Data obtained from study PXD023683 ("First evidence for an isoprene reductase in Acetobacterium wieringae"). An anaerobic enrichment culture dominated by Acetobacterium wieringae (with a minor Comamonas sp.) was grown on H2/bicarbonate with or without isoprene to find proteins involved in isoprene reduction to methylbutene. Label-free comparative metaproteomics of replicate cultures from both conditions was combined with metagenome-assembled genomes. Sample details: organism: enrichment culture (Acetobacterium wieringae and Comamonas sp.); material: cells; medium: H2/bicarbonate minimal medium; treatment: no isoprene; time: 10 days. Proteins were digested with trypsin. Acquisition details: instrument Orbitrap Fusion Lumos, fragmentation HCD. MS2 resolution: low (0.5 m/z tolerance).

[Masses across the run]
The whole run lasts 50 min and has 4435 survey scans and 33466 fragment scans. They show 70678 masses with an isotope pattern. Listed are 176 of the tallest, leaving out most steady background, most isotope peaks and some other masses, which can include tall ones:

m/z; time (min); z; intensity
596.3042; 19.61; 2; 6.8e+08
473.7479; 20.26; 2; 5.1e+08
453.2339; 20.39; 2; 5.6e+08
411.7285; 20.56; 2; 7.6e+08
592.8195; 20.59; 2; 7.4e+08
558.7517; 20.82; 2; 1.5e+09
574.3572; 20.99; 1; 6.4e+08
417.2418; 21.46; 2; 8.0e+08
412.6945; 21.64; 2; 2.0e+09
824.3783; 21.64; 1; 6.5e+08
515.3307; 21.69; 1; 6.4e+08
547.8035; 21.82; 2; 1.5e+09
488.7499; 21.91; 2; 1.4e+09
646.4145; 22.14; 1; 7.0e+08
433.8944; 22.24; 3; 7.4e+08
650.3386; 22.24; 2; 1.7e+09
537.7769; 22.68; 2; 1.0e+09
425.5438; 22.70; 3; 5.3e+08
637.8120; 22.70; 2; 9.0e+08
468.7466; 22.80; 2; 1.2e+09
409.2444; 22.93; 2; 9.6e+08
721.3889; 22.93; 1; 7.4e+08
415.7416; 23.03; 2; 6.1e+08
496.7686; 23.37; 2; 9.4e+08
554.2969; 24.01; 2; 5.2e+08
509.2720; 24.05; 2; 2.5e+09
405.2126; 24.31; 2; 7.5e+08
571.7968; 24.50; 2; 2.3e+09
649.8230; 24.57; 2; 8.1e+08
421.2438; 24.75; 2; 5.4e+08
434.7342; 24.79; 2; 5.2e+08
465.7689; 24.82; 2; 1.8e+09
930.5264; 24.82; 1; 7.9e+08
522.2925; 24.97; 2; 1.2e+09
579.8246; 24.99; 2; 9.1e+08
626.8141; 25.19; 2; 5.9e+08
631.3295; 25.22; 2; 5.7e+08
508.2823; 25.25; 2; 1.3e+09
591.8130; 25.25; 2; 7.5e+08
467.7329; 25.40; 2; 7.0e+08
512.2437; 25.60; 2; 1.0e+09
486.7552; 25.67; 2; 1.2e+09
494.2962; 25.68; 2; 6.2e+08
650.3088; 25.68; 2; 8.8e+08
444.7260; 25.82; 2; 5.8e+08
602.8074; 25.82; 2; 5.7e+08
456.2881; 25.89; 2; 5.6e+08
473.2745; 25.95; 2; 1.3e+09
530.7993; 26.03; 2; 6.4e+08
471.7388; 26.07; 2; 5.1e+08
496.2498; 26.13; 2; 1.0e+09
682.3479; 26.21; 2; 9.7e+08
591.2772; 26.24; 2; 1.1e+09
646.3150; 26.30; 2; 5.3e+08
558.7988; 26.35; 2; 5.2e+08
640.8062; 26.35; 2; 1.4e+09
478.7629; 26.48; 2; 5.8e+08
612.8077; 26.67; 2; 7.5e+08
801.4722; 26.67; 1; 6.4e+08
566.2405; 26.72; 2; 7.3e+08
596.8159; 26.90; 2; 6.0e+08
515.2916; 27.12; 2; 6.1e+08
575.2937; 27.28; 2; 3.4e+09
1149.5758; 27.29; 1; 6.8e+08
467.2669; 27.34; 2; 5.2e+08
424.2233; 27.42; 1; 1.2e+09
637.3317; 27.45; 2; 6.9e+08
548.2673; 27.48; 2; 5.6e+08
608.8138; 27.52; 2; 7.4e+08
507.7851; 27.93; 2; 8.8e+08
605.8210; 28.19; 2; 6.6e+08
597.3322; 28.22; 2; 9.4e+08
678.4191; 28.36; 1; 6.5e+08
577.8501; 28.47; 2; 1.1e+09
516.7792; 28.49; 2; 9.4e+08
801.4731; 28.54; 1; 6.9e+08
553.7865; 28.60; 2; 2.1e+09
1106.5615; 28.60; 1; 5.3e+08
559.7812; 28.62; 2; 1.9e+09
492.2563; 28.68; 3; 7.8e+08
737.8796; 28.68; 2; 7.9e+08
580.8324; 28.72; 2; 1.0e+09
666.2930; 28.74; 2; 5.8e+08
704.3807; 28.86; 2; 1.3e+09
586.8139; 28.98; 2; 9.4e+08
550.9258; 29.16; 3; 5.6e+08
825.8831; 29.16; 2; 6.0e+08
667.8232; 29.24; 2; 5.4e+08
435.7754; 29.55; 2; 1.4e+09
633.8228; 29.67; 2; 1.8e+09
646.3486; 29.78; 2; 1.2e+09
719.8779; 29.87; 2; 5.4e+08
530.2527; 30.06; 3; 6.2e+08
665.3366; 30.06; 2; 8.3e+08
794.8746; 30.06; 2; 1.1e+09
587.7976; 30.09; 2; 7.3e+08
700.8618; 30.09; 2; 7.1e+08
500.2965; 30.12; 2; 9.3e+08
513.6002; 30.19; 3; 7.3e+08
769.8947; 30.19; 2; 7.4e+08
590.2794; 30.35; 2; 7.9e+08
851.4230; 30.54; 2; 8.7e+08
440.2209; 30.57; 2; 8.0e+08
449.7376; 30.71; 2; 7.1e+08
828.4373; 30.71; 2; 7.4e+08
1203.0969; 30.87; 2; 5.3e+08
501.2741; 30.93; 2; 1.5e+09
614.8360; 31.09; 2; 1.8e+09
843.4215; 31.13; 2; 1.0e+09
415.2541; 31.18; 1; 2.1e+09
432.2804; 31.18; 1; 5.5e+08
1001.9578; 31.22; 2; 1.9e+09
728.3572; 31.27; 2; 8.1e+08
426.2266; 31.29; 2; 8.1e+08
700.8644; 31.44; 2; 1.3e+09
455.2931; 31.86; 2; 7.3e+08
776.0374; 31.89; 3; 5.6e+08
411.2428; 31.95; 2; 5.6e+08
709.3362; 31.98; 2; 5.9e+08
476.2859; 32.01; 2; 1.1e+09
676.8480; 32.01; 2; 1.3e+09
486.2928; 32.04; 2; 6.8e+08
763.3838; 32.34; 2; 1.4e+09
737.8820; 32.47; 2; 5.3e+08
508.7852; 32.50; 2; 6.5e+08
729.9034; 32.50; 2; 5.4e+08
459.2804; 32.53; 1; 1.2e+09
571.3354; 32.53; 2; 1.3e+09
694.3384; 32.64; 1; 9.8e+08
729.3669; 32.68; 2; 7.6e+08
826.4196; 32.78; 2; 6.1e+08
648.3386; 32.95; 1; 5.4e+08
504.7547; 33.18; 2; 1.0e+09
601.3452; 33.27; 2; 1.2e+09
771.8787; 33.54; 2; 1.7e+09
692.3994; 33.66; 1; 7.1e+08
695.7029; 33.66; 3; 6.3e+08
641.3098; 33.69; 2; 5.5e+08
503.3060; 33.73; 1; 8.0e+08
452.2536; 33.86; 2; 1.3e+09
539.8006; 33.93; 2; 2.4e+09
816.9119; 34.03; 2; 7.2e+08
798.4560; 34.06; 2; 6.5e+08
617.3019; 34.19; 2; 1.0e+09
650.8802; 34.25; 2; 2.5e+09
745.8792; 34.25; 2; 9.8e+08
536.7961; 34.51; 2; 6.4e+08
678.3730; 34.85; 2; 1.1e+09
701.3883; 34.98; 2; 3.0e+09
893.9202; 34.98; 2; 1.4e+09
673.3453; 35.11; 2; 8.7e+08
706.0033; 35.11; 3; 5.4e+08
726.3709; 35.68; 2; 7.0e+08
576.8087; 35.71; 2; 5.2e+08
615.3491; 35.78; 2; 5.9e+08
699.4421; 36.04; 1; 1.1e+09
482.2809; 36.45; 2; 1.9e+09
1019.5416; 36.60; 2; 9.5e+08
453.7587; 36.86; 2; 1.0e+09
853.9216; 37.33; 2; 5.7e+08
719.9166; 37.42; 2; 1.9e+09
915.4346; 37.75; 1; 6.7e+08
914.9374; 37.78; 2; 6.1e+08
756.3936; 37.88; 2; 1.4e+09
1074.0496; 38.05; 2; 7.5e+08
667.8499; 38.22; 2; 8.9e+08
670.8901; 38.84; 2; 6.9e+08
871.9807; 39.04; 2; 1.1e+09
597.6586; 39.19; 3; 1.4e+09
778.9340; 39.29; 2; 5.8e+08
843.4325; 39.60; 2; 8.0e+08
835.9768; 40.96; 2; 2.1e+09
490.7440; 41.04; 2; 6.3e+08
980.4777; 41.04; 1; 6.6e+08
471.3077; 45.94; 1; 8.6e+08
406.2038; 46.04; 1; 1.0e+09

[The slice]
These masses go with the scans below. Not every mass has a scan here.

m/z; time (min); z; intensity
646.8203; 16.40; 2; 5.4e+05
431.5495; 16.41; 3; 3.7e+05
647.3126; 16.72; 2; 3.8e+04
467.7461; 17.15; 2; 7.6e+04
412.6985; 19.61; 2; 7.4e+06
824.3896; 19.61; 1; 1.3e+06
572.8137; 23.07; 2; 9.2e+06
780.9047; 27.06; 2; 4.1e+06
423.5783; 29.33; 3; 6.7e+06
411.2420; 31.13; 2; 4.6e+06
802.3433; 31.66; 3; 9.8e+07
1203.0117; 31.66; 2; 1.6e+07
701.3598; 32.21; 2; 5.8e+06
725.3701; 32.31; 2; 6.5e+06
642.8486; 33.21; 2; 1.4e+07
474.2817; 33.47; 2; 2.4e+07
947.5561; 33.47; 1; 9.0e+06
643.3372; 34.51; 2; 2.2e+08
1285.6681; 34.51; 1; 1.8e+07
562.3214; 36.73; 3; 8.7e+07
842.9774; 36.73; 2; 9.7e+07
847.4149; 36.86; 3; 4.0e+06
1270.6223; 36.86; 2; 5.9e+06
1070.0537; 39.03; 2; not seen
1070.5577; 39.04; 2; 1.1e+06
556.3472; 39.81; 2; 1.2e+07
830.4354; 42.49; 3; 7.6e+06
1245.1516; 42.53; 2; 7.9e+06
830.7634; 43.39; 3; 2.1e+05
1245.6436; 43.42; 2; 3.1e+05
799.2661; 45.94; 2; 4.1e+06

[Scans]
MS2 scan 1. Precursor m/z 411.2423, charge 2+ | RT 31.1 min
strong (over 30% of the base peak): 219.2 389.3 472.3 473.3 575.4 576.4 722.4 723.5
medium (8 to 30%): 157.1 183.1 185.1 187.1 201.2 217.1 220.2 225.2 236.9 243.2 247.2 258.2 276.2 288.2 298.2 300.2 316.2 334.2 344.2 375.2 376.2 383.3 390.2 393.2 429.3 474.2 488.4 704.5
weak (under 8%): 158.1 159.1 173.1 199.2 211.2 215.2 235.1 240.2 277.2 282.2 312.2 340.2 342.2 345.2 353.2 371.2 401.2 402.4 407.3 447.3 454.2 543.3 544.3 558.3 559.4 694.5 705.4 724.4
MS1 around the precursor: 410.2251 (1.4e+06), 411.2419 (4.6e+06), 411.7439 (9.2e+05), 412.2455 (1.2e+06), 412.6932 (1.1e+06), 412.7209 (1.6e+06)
Rank 1: VFSVLEK (fairly high, 85%)
Peak labels: 219.2 = a2; 247.2 = b2; 258.2 = y2-H2O; 276.2 = y2; 288.2 = y5 2+; 316.2 = b3-H2O; 334.2 = b3; 371.2 = y3-H2O; 389.3 = y3; 390.2 = y3 isotope; 488.4 = y4; 558.3 = y5-NH3; 575.4 = y5; 576.4 = y5 isotope; 704.5 = y6-H2O; 722.4 = y6; 723.5 = y6 isotope

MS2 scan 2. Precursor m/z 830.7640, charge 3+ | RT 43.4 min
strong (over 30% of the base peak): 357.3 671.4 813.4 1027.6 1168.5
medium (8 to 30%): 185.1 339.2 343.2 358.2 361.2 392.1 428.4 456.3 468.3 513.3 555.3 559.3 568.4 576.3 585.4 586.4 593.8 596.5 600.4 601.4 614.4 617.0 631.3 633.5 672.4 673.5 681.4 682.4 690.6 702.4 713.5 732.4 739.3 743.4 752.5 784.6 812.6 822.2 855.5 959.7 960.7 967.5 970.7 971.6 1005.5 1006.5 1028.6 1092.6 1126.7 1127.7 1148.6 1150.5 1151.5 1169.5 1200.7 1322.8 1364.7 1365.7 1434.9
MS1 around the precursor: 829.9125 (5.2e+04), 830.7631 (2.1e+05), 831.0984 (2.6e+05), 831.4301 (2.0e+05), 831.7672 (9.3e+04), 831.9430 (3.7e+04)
Rank 1: AGN(deam)SVALFEDYPVVGDAIASGVPLK (fairly high, 90%)
Peak labels: 357.3 = y3; 358.2 = y3 isotope; 428.4 = y9 2+; 456.3 = y4; 513.3 = y5; 586.4 = a7; 600.4 = y6; 601.4 = y6 isotope; 614.4 = b7; 633.5 = b12 2+; 671.4 = y7; 672.4 = y7 isotope; 732.4 = b14 2+; 743.4 = b8-H2O or y15 2+; 784.6 = y8; 855.5 = y9; 970.7 = y10; 1005.5 = b10; 1006.5 = b10 isotope; 1027.6 = y11; 1028.6 = y11 isotope; 1126.7 = y12; 1127.7 = y12 isotope; 1150.5 = b11-H2O; 1168.5 = b11; 1169.5 = b11 isotope; 1322.8 = y14; 1364.7 = b13; 1365.7 = b13 isotope

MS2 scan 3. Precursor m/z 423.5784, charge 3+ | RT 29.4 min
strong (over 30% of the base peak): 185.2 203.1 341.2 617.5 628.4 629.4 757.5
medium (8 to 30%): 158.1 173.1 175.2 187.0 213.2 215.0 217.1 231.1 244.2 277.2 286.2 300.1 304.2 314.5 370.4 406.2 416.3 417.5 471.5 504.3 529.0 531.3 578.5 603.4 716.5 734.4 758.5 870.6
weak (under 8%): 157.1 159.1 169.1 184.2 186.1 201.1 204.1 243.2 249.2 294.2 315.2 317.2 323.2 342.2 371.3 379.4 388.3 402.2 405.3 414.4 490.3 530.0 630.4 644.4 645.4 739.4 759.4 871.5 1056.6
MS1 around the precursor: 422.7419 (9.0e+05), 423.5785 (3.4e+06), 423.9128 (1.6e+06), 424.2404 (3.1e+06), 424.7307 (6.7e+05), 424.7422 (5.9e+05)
Rank 1: IVDAIEPDKLR (high, 99%)
Peak labels: 157.1 = y1-H2O; 158.1 = y1-NH3; 175.2 = y1; 185.2 = a2; 213.2 = b2; 314.5 = y8 3+ or y5 2+; 379.4 = y6 2+; 416.3 = y3; 417.5 = y3 isotope; 471.5 = y8 2+; 529.0 = y9 2+; 531.3 = y4; 578.5 = y10 2+; 628.4 = y5; 629.4 = y5 isotope; 739.4 = y6-H2O; 757.5 = y6; 758.5 = y6 isotope; 870.6 = y7; 871.5 = y7 isotope; 1056.6 = y9

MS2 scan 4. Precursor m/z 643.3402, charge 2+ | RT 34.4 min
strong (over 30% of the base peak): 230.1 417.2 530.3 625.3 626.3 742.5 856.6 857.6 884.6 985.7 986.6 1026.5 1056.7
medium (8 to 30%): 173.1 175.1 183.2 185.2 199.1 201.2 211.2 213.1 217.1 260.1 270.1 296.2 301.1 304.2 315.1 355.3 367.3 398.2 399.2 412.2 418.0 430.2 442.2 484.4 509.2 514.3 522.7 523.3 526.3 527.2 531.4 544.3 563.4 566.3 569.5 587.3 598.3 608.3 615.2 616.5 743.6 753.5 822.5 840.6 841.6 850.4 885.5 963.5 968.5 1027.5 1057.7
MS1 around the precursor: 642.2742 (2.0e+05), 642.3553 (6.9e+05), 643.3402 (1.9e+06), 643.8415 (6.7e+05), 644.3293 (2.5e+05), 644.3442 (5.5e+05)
Rank 1: N(deam)GGAENVLILER (high, 98%)
Peak labels: 173.1 = b2; 175.1 = y1; 213.1 = b3-NH3; 230.1 = b3; 301.1 = b4; 304.2 = y2; 412.2 = b5-H2O; 417.2 = y3; 418.0 = y3 isotope; 430.2 = b5; 527.2 = b6-NH3; 530.3 = y4; 531.4 = y4 isotope; 544.3 = b6; 625.3 = b7-H2O or y5-H2O; 742.5 = y6; 743.6 = y6 isotope; 856.6 = y7; 857.6 = y7 isotope; 968.5 = y8-NH3; 985.7 = y8; 986.6 = y8 isotope; 1056.7 = y9; 1057.7 = y9 isotope

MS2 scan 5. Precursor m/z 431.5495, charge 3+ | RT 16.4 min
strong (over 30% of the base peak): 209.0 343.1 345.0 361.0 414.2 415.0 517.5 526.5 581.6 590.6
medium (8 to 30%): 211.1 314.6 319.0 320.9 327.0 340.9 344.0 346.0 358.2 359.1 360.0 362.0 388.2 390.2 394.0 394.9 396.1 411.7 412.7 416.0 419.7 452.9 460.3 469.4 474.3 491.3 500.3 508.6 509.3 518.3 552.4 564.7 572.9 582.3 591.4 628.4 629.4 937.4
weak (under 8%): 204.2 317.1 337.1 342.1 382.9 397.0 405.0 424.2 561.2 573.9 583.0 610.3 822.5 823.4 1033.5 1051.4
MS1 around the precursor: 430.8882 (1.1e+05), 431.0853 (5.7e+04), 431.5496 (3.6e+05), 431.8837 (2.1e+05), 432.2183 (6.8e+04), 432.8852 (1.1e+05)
Rank 1: IKNDGHHTNEK (high, 99%)
Peak labels: 314.6 = y5 2+; 390.2 = y3; 394.0 = y10 3+; 411.7 = y7 2+; 469.4 = y8 2+; 474.3 = y4-NH3; 491.3 = y4; 509.3 = b9 2+; 526.5 = y9 2+; 590.6 = y10 2+; 610.3 = y5-H2O; 628.4 = y5; 629.4 = y5 isotope; 822.5 = y7; 937.4 = y8; 1033.5 = y9-H2O; 1051.4 = y9

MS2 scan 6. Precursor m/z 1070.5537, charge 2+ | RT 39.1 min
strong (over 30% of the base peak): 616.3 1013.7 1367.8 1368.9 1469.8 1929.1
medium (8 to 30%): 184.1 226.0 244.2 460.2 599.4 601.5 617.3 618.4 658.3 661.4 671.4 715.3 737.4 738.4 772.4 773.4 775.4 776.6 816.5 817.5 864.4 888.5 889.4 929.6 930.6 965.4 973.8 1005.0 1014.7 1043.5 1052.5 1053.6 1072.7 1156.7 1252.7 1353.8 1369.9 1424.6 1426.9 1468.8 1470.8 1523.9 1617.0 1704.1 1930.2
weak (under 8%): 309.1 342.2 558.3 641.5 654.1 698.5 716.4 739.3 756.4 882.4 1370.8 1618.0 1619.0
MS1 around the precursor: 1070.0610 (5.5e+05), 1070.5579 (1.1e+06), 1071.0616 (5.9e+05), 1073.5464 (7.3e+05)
Rank 1: NPPQSFTPDLIITVPETN(deam)R (very low, 35%)
Peak labels: 184.1 = a2; 309.1 = b3; 599.4 = y5-H2O; 671.4 = b6; 698.5 = y6-H2O; 772.4 = b7; 930.6 = y8; 965.4 = y17 2+; 1013.7 = y18 2+; 1043.5 = y9; 1156.7 = y10; 1368.9 = y12; 1369.9 = y12 isotope; 1424.6 = b13; 1469.8 = y13; 1470.8 = y13 isotope; 1523.9 = b14; 1617.0 = y14; 1618.0 = y14 isotope; 1704.1 = y15; 1929.1 = y17; 1930.2 = y17 isotope

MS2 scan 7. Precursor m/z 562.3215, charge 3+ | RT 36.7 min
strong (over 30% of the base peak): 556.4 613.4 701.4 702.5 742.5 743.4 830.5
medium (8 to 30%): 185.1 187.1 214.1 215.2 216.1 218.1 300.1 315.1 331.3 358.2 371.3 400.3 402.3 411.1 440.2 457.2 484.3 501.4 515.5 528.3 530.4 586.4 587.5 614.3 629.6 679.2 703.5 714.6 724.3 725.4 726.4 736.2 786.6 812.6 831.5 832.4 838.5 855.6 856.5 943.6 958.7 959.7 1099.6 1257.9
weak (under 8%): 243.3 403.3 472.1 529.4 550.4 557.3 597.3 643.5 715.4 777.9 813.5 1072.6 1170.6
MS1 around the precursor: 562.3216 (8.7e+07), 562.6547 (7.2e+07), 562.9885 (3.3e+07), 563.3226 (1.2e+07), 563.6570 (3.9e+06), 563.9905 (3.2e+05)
Rank 1: KITNVGELEDALALAK (high, 99%)
Peak labels: 218.1 = y2; 331.3 = y3; 402.3 = y4; 403.3 = y4 isotope; 440.2 = b4-NH3; 457.2 = b4; 472.1 = y9 2+; 515.5 = y5; 550.4 = b10 2+; 556.4 = b5; 557.3 = b5 isotope; 586.4 = y6; 587.5 = y6 isotope; 613.4 = b6; 614.3 = b6 isotope; 701.4 = y7; 702.5 = y7 isotope; 724.3 = b7-H2O; 725.4 = b7-NH3 or b14-H2O 2+; 742.5 = b7; 743.4 = b7 isotope; 830.5 = y8; 831.5 = y8 isotope; 838.5 = b8-NH3; 855.6 = b8; 943.6 = y9; 1072.6 = y10; 1099.6 = b10; 1170.6 = b11

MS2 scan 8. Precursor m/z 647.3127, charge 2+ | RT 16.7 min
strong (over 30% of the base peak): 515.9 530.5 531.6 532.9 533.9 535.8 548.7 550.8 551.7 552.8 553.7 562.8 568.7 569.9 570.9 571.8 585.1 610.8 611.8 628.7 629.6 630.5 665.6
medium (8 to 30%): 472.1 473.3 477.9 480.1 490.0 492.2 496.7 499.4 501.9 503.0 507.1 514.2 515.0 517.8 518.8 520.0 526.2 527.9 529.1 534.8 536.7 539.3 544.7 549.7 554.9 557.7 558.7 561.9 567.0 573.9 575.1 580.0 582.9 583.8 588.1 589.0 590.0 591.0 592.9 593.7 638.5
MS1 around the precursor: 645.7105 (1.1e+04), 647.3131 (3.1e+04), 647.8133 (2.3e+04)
Rank 1: unidentified

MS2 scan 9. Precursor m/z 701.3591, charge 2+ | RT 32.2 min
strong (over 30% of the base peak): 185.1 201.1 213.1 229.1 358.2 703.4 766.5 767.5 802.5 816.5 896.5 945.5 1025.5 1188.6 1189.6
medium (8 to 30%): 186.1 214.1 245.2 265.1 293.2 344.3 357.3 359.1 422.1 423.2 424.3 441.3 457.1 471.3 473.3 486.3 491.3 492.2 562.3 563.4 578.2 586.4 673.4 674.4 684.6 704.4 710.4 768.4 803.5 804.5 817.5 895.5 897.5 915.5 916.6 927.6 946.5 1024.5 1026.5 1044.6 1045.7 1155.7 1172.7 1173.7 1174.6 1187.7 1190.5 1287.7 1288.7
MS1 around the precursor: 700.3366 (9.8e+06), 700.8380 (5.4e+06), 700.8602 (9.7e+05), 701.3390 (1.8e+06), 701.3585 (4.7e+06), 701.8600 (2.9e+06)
Rank 1: IDEVELPDGSLSK (high, 99%)
Peak labels: 201.1 = a2; 229.1 = b2; 358.2 = b3; 359.1 = b3 isotope; 457.1 = b4; 473.3 = y5-H2O or y9 2+; 491.3 = y5; 492.2 = y5 isotope; 586.4 = b5; 703.4 = y7; 704.4 = y7 isotope; 816.5 = y8; 817.5 = y8 isotope; 927.6 = y9-H2O; 945.5 = y9; 946.5 = y9 isotope; 1044.6 = y10; 1045.7 = y10 isotope; 1173.7 = y11; 1174.6 = y11 isotope; 1288.7 = y12

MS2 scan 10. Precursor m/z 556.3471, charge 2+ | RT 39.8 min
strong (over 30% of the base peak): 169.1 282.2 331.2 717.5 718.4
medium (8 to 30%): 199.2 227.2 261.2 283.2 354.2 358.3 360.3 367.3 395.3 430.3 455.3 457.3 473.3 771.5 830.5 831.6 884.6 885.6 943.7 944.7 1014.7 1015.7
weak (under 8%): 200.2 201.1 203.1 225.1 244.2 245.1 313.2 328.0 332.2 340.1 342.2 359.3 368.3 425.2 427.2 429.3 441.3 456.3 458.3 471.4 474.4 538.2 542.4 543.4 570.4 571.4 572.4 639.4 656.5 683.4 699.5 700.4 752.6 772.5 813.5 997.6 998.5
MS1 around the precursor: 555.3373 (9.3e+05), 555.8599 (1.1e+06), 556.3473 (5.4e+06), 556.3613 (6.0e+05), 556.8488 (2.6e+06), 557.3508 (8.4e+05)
Rank 1: PAIIPFLVNK (high, 99%)
Peak labels: 169.1 = b2; 244.2 = y2-NH3; 261.2 = y2; 282.2 = b3; 342.2 = y3-H2O; 360.3 = y3; 367.3 = a4; 395.3 = b4; 455.3 = y4-H2O; 473.3 = y4; 639.4 = b6; 699.5 = y6-H2O; 700.4 = y6-NH3; 717.5 = y6; 718.4 = y6 isotope; 752.6 = b7; 813.5 = y7-NH3; 830.5 = y7; 831.6 = y7 isotope; 943.7 = y8; 944.7 = y8 isotope; 997.6 = y9-NH3; 1014.7 = y9; 1015.7 = y9 isotope

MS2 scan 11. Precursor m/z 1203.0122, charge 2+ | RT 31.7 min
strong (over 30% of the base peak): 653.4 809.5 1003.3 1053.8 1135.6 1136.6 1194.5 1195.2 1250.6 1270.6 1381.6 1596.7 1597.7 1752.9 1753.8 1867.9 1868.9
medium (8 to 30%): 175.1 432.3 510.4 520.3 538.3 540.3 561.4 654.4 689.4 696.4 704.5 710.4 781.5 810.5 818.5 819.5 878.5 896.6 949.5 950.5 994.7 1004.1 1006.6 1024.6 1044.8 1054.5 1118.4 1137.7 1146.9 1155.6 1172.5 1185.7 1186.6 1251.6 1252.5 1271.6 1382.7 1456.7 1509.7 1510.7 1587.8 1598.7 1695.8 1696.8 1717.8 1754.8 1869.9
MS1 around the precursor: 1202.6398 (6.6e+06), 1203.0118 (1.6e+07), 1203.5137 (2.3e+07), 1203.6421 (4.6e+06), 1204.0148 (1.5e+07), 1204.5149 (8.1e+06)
Rank 1: IGETHDGVSQMDWMEQEQER (high, 99%)
Peak labels: 175.1 = y1; 432.3 = y3; 510.4 = a5; 520.3 = b5-H2O; 538.3 = b5; 561.4 = y4; 653.4 = b6; 654.4 = b6 isotope; 689.4 = y5; 710.4 = b7; 781.5 = a8; 809.5 = b8; 810.5 = b8 isotope; 818.5 = y6; 819.5 = y6 isotope; 878.5 = b9-H2O; 896.6 = b9; 949.5 = y7; 950.5 = y7 isotope; 1003.3 = y16 2+; 1006.6 = b10-H2O; 1024.6 = b10; 1044.8 = y17-H2O 2+; 1053.8 = y17 2+; 1135.6 = y8; 1136.6 = y8 isotope; 1146.9 = y19 2+; 1155.6 = b11; 1194.5 = prec-H2O 2+; 1250.6 = y9; 1251.6 = y9 isotope; 1270.6 = b12; 1271.6 = b12 isotope; 1381.6 = y10; 1382.7 = y10 isotope; 1456.7 = b13; 1509.7 = y11; 1510.7 = y11 isotope; 1587.8 = b14; 1596.7 = y12; 1597.7 = y12 isotope; 1695.8 = y13; 1696.8 = y13 isotope; 1752.9 = y14; 1753.8 = y14 isotope; 1867.9 = y15; 1868.9 = y15 isotope

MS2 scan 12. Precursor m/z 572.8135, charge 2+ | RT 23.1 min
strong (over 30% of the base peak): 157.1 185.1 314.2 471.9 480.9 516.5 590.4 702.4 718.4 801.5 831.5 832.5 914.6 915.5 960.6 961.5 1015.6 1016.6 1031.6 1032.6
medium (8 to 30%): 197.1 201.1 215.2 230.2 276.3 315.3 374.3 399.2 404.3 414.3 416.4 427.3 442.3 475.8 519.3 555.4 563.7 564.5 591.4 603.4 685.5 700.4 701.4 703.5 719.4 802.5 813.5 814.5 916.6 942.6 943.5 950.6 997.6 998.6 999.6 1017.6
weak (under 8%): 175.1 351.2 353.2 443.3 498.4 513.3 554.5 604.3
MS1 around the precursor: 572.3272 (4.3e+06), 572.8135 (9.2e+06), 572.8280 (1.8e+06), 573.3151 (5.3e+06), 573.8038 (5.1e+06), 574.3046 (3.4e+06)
Rank 1: IAELQADKEK (high, 99%)
Peak labels: 157.1 = a2; 185.1 = b2; 276.3 = y2; 314.2 = b3; 399.2 = a4; 404.3 = y3; 416.4 = y7 2+; 427.3 = b4; 480.9 = y8 2+; 516.5 = y9 2+; 519.3 = y4; 555.4 = b5; 590.4 = y5; 591.4 = y5 isotope; 701.4 = y6-NH3; 718.4 = y6; 719.4 = y6 isotope; 813.5 = y7-H2O; 831.5 = y7; 832.5 = y7 isotope; 960.6 = y8; 961.5 = y8 isotope; 998.6 = b9; 999.6 = b9 isotope; 1031.6 = y9; 1032.6 = y9 isotope

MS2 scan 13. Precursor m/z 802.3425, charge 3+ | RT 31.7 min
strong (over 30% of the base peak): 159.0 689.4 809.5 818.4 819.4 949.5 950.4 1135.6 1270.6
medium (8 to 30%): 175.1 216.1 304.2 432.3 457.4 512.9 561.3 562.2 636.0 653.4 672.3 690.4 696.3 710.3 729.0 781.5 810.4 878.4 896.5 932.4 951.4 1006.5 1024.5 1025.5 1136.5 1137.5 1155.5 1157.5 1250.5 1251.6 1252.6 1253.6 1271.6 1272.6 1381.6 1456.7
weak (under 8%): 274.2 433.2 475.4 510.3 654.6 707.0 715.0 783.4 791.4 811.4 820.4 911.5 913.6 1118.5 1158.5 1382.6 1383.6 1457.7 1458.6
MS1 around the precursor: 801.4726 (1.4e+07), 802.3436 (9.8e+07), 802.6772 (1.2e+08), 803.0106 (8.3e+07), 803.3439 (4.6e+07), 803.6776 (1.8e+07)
The same neutral mass as scan 11, at another charge and at about the same time. Shared peaks include scan 11's y3, y4, y5, y6, y7, y8, y9 and y10.
Rank 1: IGETHDGVSQMDWMEQEQER (high, 99%)
Peak labels: 159.0 = immonium W; 175.1 = y1; 304.2 = y2; 432.3 = y3; 433.2 = y3 isotope; 475.4 = y7 2+; 510.3 = a5; 512.9 = b10 2+; 561.3 = y4; 636.0 = b12 2+; 653.4 = b6; 672.3 = y5-NH3; 689.4 = y5; 690.4 = y5 isotope; 710.3 = b7; 729.0 = b13 2+; 781.5 = a8; 791.4 = b8-H2O; 809.5 = b8; 810.4 = b8 isotope; 818.4 = y6; 819.4 = y6 isotope; 878.4 = b9-H2O; 896.5 = b9; 932.4 = y7-NH3; 949.5 = y7; 950.4 = y7 isotope; 1006.5 = b10-H2O; 1024.5 = b10; 1025.5 = b10 isotope; 1135.6 = y8; 1136.5 = y8 isotope; 1155.5 = b11; 1250.5 = y9; 1251.6 = y9 isotope; 1270.6 = b12; 1271.6 = b12 isotope; 1381.6 = y10; 1382.6 = y10 isotope; 1456.7 = b13; 1457.7 = b13 isotope

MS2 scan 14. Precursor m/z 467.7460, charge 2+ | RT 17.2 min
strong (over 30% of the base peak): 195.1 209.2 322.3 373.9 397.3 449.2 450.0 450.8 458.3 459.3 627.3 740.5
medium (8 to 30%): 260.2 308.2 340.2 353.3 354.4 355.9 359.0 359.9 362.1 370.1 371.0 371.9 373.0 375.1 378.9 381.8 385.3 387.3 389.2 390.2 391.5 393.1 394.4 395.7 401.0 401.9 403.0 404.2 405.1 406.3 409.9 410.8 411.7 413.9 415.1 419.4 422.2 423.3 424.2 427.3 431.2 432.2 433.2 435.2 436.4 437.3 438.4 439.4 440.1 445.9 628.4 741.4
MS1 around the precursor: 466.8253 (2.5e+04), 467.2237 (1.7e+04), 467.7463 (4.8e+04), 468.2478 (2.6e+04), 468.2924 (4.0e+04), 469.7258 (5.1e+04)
Rank 1: GHIGHQSAK (fairly high, 95%)
Peak labels: 195.1 = b2; 308.2 = b3; 433.2 = y4; 458.3 = prec-H2O 2+; 627.3 = y6; 628.4 = y6 isotope; 740.5 = y7; 741.4 = y7 isotope

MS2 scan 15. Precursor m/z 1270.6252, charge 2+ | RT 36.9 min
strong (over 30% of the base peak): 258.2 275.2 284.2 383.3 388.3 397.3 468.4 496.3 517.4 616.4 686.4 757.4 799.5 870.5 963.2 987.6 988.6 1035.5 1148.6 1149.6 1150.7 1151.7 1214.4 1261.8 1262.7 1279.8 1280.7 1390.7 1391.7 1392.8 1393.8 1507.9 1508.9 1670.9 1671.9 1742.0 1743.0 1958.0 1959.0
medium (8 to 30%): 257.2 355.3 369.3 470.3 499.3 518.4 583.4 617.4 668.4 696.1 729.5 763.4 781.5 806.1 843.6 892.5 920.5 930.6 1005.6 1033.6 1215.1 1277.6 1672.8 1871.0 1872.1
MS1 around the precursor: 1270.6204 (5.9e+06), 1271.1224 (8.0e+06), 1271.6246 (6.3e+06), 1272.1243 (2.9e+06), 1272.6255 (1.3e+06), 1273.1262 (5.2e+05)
Rank 1: LPGEVSSEAYDLEYGSNIVEIQK (high, 99%)
Peak labels: 257.2 = y2-H2O; 275.2 = y2; 369.3 = a4; 388.3 = y3; 397.3 = b4; 468.4 = a5; 496.3 = b5; 499.3 = y4-H2O; 517.4 = y4; 518.4 = y4 isotope; 583.4 = b6; 616.4 = y5; 617.4 = y5 isotope; 729.5 = y6; 781.5 = b8-H2O; 799.5 = b8; 843.6 = y7; 870.5 = b9; 930.6 = y8; 987.6 = y9; 988.6 = y9 isotope; 1005.6 = a10; 1033.6 = b10; 1148.6 = b11; 1149.6 = b11 isotope; 1150.7 = y10; 1151.7 = y10 isotope; 1214.4 = y22 2+; 1261.8 = prec-H2O 2+; 1279.8 = y11; 1280.7 = y11 isotope; 1390.7 = b13; 1391.7 = b13 isotope; 1392.8 = y12; 1393.8 = y12 isotope; 1507.9 = y13; 1508.9 = y13 isotope; 1670.9 = y14; 1671.9 = y14 isotope; 1742.0 = y15; 1743.0 = y15 isotope; 1871.0 = y16; 1872.1 = y16 isotope; 1958.0 = y17; 1959.0 = y17 isotope

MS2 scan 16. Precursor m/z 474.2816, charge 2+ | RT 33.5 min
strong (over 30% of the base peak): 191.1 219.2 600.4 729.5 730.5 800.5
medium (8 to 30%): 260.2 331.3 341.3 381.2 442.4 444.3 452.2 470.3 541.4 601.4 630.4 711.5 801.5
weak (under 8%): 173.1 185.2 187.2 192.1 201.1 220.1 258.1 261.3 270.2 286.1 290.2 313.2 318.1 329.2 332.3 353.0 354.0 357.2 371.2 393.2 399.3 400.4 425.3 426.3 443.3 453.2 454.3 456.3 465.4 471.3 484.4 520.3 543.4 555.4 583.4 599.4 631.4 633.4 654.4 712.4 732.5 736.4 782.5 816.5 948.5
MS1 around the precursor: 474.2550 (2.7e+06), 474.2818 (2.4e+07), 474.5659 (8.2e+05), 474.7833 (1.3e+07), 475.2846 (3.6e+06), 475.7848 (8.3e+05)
Rank 1: FAEGVLAIK (high, 99%)
Peak labels: 191.1 = a2; 201.1 = b2-H2O; 219.2 = b2; 260.2 = y2; 331.3 = y3; 426.3 = y4-H2O; 444.3 = y4; 543.4 = y5; 583.4 = y6-NH3; 599.4 = b6-H2O; 600.4 = y6; 601.4 = y6 isotope; 711.5 = y7-H2O; 729.5 = y7; 730.5 = y7 isotope; 782.5 = y8-H2O; 800.5 = y8; 801.5 = b8

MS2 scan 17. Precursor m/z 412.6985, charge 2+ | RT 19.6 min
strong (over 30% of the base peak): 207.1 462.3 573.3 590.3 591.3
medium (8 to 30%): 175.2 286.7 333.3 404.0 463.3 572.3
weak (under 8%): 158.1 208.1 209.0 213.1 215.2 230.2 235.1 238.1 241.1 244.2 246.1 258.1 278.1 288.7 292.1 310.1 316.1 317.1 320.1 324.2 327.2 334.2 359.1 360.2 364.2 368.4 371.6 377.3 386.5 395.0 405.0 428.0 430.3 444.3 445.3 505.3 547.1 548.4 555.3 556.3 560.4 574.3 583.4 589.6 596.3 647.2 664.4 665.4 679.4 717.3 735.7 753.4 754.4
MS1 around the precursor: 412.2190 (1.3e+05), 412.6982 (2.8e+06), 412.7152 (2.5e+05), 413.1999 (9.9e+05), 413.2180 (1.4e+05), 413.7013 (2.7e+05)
Rank 1: AYQESAR (fairly high, 95%)
Peak labels: 158.1 = y1-NH3; 175.2 = y1; 207.1 = a2; 235.1 = b2; 246.1 = y2; 286.7 = y5-H2O 2+; 316.1 = y3-NH3; 333.3 = y3; 404.0 = prec-H2O 2+; 444.3 = y4-H2O; 462.3 = y4; 463.3 = y4 isotope; 572.3 = y5-H2O; 573.3 = y5-NH3; 574.3 = y5-NH3 isotope; 590.3 = y5; 591.3 = y5 isotope; 753.4 = y6

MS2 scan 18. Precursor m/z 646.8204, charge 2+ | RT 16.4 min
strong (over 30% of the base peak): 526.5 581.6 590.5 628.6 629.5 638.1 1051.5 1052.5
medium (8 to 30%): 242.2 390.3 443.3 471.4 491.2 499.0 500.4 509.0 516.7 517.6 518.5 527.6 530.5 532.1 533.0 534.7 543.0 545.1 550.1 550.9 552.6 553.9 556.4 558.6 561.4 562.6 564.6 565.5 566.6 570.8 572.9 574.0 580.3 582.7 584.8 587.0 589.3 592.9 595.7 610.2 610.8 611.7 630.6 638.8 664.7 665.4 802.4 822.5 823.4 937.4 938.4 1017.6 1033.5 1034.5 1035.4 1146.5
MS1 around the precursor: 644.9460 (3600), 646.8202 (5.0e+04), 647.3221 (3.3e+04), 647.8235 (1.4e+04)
The same neutral mass as scan 5, in a different charge state and at about the same time. Recurring here: that scan's y3, y4, y5, y7, y8, y9, y9 2+ and y10 2+.
Rank 1: IKNDGHHTNEK (high, 99%)
Peak labels: 242.2 = b2; 390.3 = y3; 443.3 = a4; 471.4 = b4; 491.2 = y4; 526.5 = y9 2+; 581.6 = y10-H2O 2+; 590.5 = y10 2+; 628.6 = y5; 638.1 = prec-H2O 2+; 665.4 = b6; 802.4 = b7; 822.5 = y7; 823.4 = y7 isotope; 937.4 = y8; 938.4 = y8 isotope; 1017.6 = b9; 1033.5 = y9-H2O; 1034.5 = y9-NH3; 1035.4 = y9-NH3 isotope; 1051.5 = y9; 1052.5 = y9 isotope; 1146.5 = b10

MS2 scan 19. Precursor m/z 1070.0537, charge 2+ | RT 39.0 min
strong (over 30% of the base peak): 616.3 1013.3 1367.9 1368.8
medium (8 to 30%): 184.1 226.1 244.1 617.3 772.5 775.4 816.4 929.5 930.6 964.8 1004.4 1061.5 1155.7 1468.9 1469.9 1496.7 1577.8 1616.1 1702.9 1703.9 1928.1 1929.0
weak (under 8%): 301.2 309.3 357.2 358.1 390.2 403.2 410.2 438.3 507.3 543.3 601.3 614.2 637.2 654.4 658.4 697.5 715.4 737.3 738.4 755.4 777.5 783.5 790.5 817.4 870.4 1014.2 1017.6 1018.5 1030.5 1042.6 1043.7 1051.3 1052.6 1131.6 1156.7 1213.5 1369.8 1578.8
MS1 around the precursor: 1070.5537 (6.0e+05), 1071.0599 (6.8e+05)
Rank 1: NPPQSFTPDLIITVPETNR (high, 99%)
Peak labels: 184.1 = a2; 309.3 = b3; 390.2 = y3; 507.3 = b5-NH3; 616.3 = y5; 617.3 = y5 isotope; 654.4 = b6-NH3; 697.5 = y6-H2O; 715.4 = y6; 755.4 = b7-NH3; 772.5 = b7; 816.4 = y7; 817.4 = y7 isotope; 929.5 = y8; 930.6 = y8 isotope; 964.8 = y17 2+; 1013.3 = y18 2+; 1042.6 = y9; 1043.7 = y9 isotope; 1155.7 = y10; 1156.7 = y10 isotope; 1367.9 = y12; 1368.8 = y12 isotope; 1468.9 = y13; 1469.9 = y13 isotope; 1702.9 = y15; 1703.9 = y15 isotope; 1928.1 = y17; 1929.0 = y17 isotope

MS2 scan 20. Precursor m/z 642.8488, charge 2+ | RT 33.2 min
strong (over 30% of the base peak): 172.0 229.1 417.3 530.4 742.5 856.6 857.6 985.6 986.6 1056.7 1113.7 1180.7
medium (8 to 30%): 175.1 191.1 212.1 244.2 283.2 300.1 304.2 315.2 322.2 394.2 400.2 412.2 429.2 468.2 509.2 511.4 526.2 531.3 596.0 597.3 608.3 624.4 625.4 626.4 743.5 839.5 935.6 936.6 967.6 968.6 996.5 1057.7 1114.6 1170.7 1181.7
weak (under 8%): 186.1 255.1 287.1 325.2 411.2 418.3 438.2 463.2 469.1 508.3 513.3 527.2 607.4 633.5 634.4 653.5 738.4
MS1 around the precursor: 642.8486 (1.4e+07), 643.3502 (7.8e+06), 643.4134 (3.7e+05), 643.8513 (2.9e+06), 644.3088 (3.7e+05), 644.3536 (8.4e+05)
Against scan 4, the neutral mass is about 0.98 Da lighter. Recurring here: that scan's y1, y2, y3, y4, y6, y7, y8 and y9.
Rank 1: NGGAENVLILER (high, 99%)
Peak labels: 172.0 = b2; 175.1 = y1; 212.1 = b3-NH3; 229.1 = b3; 283.2 = b4-NH3; 287.1 = y2-NH3; 300.1 = b4; 304.2 = y2; 400.2 = y3-NH3; 411.2 = b5-H2O; 412.2 = b5-NH3; 417.3 = y3; 418.3 = y3 isotope; 429.2 = b5; 513.3 = y4-NH3; 526.2 = b6-NH3; 530.4 = y4; 531.3 = y4 isotope; 624.4 = b7-H2O; 625.4 = b7-NH3 or y5-H2O; 738.4 = b8-NH3; 742.5 = y6; 743.5 = y6 isotope; 839.5 = y7-NH3; 856.6 = y7; 857.6 = y7 isotope; 967.6 = y8-H2O; 985.6 = y8; 986.6 = y8 isotope; 1056.7 = y9; 1057.7 = y9 isotope; 1113.7 = y10; 1114.6 = y10 isotope; 1170.7 = y11

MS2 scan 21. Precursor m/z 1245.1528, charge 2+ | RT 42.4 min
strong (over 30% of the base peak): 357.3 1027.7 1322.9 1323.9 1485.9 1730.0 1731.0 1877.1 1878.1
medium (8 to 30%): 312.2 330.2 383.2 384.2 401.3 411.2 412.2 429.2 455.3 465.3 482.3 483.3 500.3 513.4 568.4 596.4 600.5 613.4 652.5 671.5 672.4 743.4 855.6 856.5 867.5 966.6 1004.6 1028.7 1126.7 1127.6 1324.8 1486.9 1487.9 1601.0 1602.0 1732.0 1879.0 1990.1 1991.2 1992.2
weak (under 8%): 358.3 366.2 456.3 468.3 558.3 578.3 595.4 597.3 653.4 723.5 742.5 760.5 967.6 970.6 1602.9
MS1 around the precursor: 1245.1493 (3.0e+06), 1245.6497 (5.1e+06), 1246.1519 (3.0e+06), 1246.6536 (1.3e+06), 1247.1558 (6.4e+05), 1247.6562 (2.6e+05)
Compared with scan 2, this peptide measures about 0.98 Da lighter. Shared peaks include that scan's y5, y6, y7, y9, y10, y11, y12 and y14.
Rank 1: AGNSVALFEDYPVVGDAIASGVPLK (high, 99%)
Peak labels: 312.2 = b4-H2O; 330.2 = b4; 357.3 = y3; 358.3 = y3 isotope; 401.3 = a5; 411.2 = b5-H2O; 429.2 = b5; 482.3 = b6-H2O; 483.3 = b6-NH3; 500.3 = b6; 513.4 = y5; 595.4 = b7-H2O; 596.4 = b7-NH3; 597.3 = b7-NH3 isotope; 600.5 = y6; 613.4 = b7; 671.5 = y7; 672.4 = y7 isotope; 742.5 = b8-H2O; 743.4 = b8-NH3; 760.5 = b8; 855.6 = y9; 856.5 = y9 isotope; 970.6 = y10; 1004.6 = b10; 1027.7 = y11; 1028.7 = y11 isotope; 1126.7 = y12; 1127.6 = y12 isotope; 1322.9 = y14; 1323.9 = y14 isotope; 1485.9 = y15; 1486.9 = y15 isotope; 1601.0 = y16; 1602.0 = y16 isotope; 1730.0 = y17; 1731.0 = y17 isotope; 1877.1 = y18; 1878.1 = y18 isotope; 1990.1 = y19; 1991.2 = y19 isotope

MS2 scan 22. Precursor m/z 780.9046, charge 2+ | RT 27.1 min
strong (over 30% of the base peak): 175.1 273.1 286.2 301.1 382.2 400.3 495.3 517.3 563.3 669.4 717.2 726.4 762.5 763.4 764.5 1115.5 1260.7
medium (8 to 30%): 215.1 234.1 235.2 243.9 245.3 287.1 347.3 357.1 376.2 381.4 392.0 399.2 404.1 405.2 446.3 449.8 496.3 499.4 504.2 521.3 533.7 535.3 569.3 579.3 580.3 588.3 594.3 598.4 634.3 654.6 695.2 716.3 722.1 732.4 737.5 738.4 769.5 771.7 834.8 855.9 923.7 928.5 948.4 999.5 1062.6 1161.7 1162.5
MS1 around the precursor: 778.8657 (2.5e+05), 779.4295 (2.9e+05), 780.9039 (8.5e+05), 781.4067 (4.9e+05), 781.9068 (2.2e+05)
Rank 1: HYVVNESSAQVLSK (high, 99%)
Peak labels: 234.1 = y2; 273.1 = a2; 301.1 = b2; 347.3 = y3; 382.2 = b3-H2O; 400.3 = b3; 446.3 = y4; 732.4 = y7; 948.4 = y9; 1062.6 = y10; 1115.5 = b10; 1161.7 = y11; 1260.7 = y12

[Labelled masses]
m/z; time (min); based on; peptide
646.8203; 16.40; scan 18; IKNDGHHTNEK
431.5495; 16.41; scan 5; IKNDGHHTNEK
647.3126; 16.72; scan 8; unassigned
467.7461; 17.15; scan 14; GHIGHQSAK
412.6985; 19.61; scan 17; AYQESAR
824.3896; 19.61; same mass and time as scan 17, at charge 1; AYQESAR
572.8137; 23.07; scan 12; IAELQADKEK
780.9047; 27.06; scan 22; HYVVNESSAQVLSK
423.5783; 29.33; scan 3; IVDAIEPDKLR
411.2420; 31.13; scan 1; VFSVLEK
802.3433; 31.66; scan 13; IGETHDGVSQMDWMEQEQER
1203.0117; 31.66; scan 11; IGETHDGVSQMDWMEQEQER
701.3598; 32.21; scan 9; IDEVELPDGSLSK
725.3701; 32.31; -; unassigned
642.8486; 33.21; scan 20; NGGAENVLILER
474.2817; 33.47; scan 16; FAEGVLAIK
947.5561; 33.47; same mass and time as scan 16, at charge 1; FAEGVLAIK
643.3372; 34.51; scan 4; N(deam)GGAENVLILER
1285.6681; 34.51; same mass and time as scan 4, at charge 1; N(deam)GGAENVLILER
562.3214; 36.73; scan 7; KITNVGELEDALALAK
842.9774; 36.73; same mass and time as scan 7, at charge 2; KITNVGELEDALALAK
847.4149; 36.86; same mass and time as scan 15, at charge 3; LPGEVSSEAYDLEYGSNIVEIQK
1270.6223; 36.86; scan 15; LPGEVSSEAYDLEYGSNIVEIQK
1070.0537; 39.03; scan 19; NPPQSFTPDLIITVPETNR
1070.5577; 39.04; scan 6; NPPQSFTPDLIITVPETN(deam)R (only a guess)
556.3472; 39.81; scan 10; PAIIPFLVNK
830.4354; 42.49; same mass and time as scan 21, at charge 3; AGNSVALFEDYPVVGDAIASGVPLK
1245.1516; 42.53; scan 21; AGNSVALFEDYPVVGDAIASGVPLK
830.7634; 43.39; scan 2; AGN(deam)SVALFEDYPVVGDAIASGVPLK
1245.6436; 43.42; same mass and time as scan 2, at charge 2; AGN(deam)SVALFEDYPVVGDAIASGVPLK
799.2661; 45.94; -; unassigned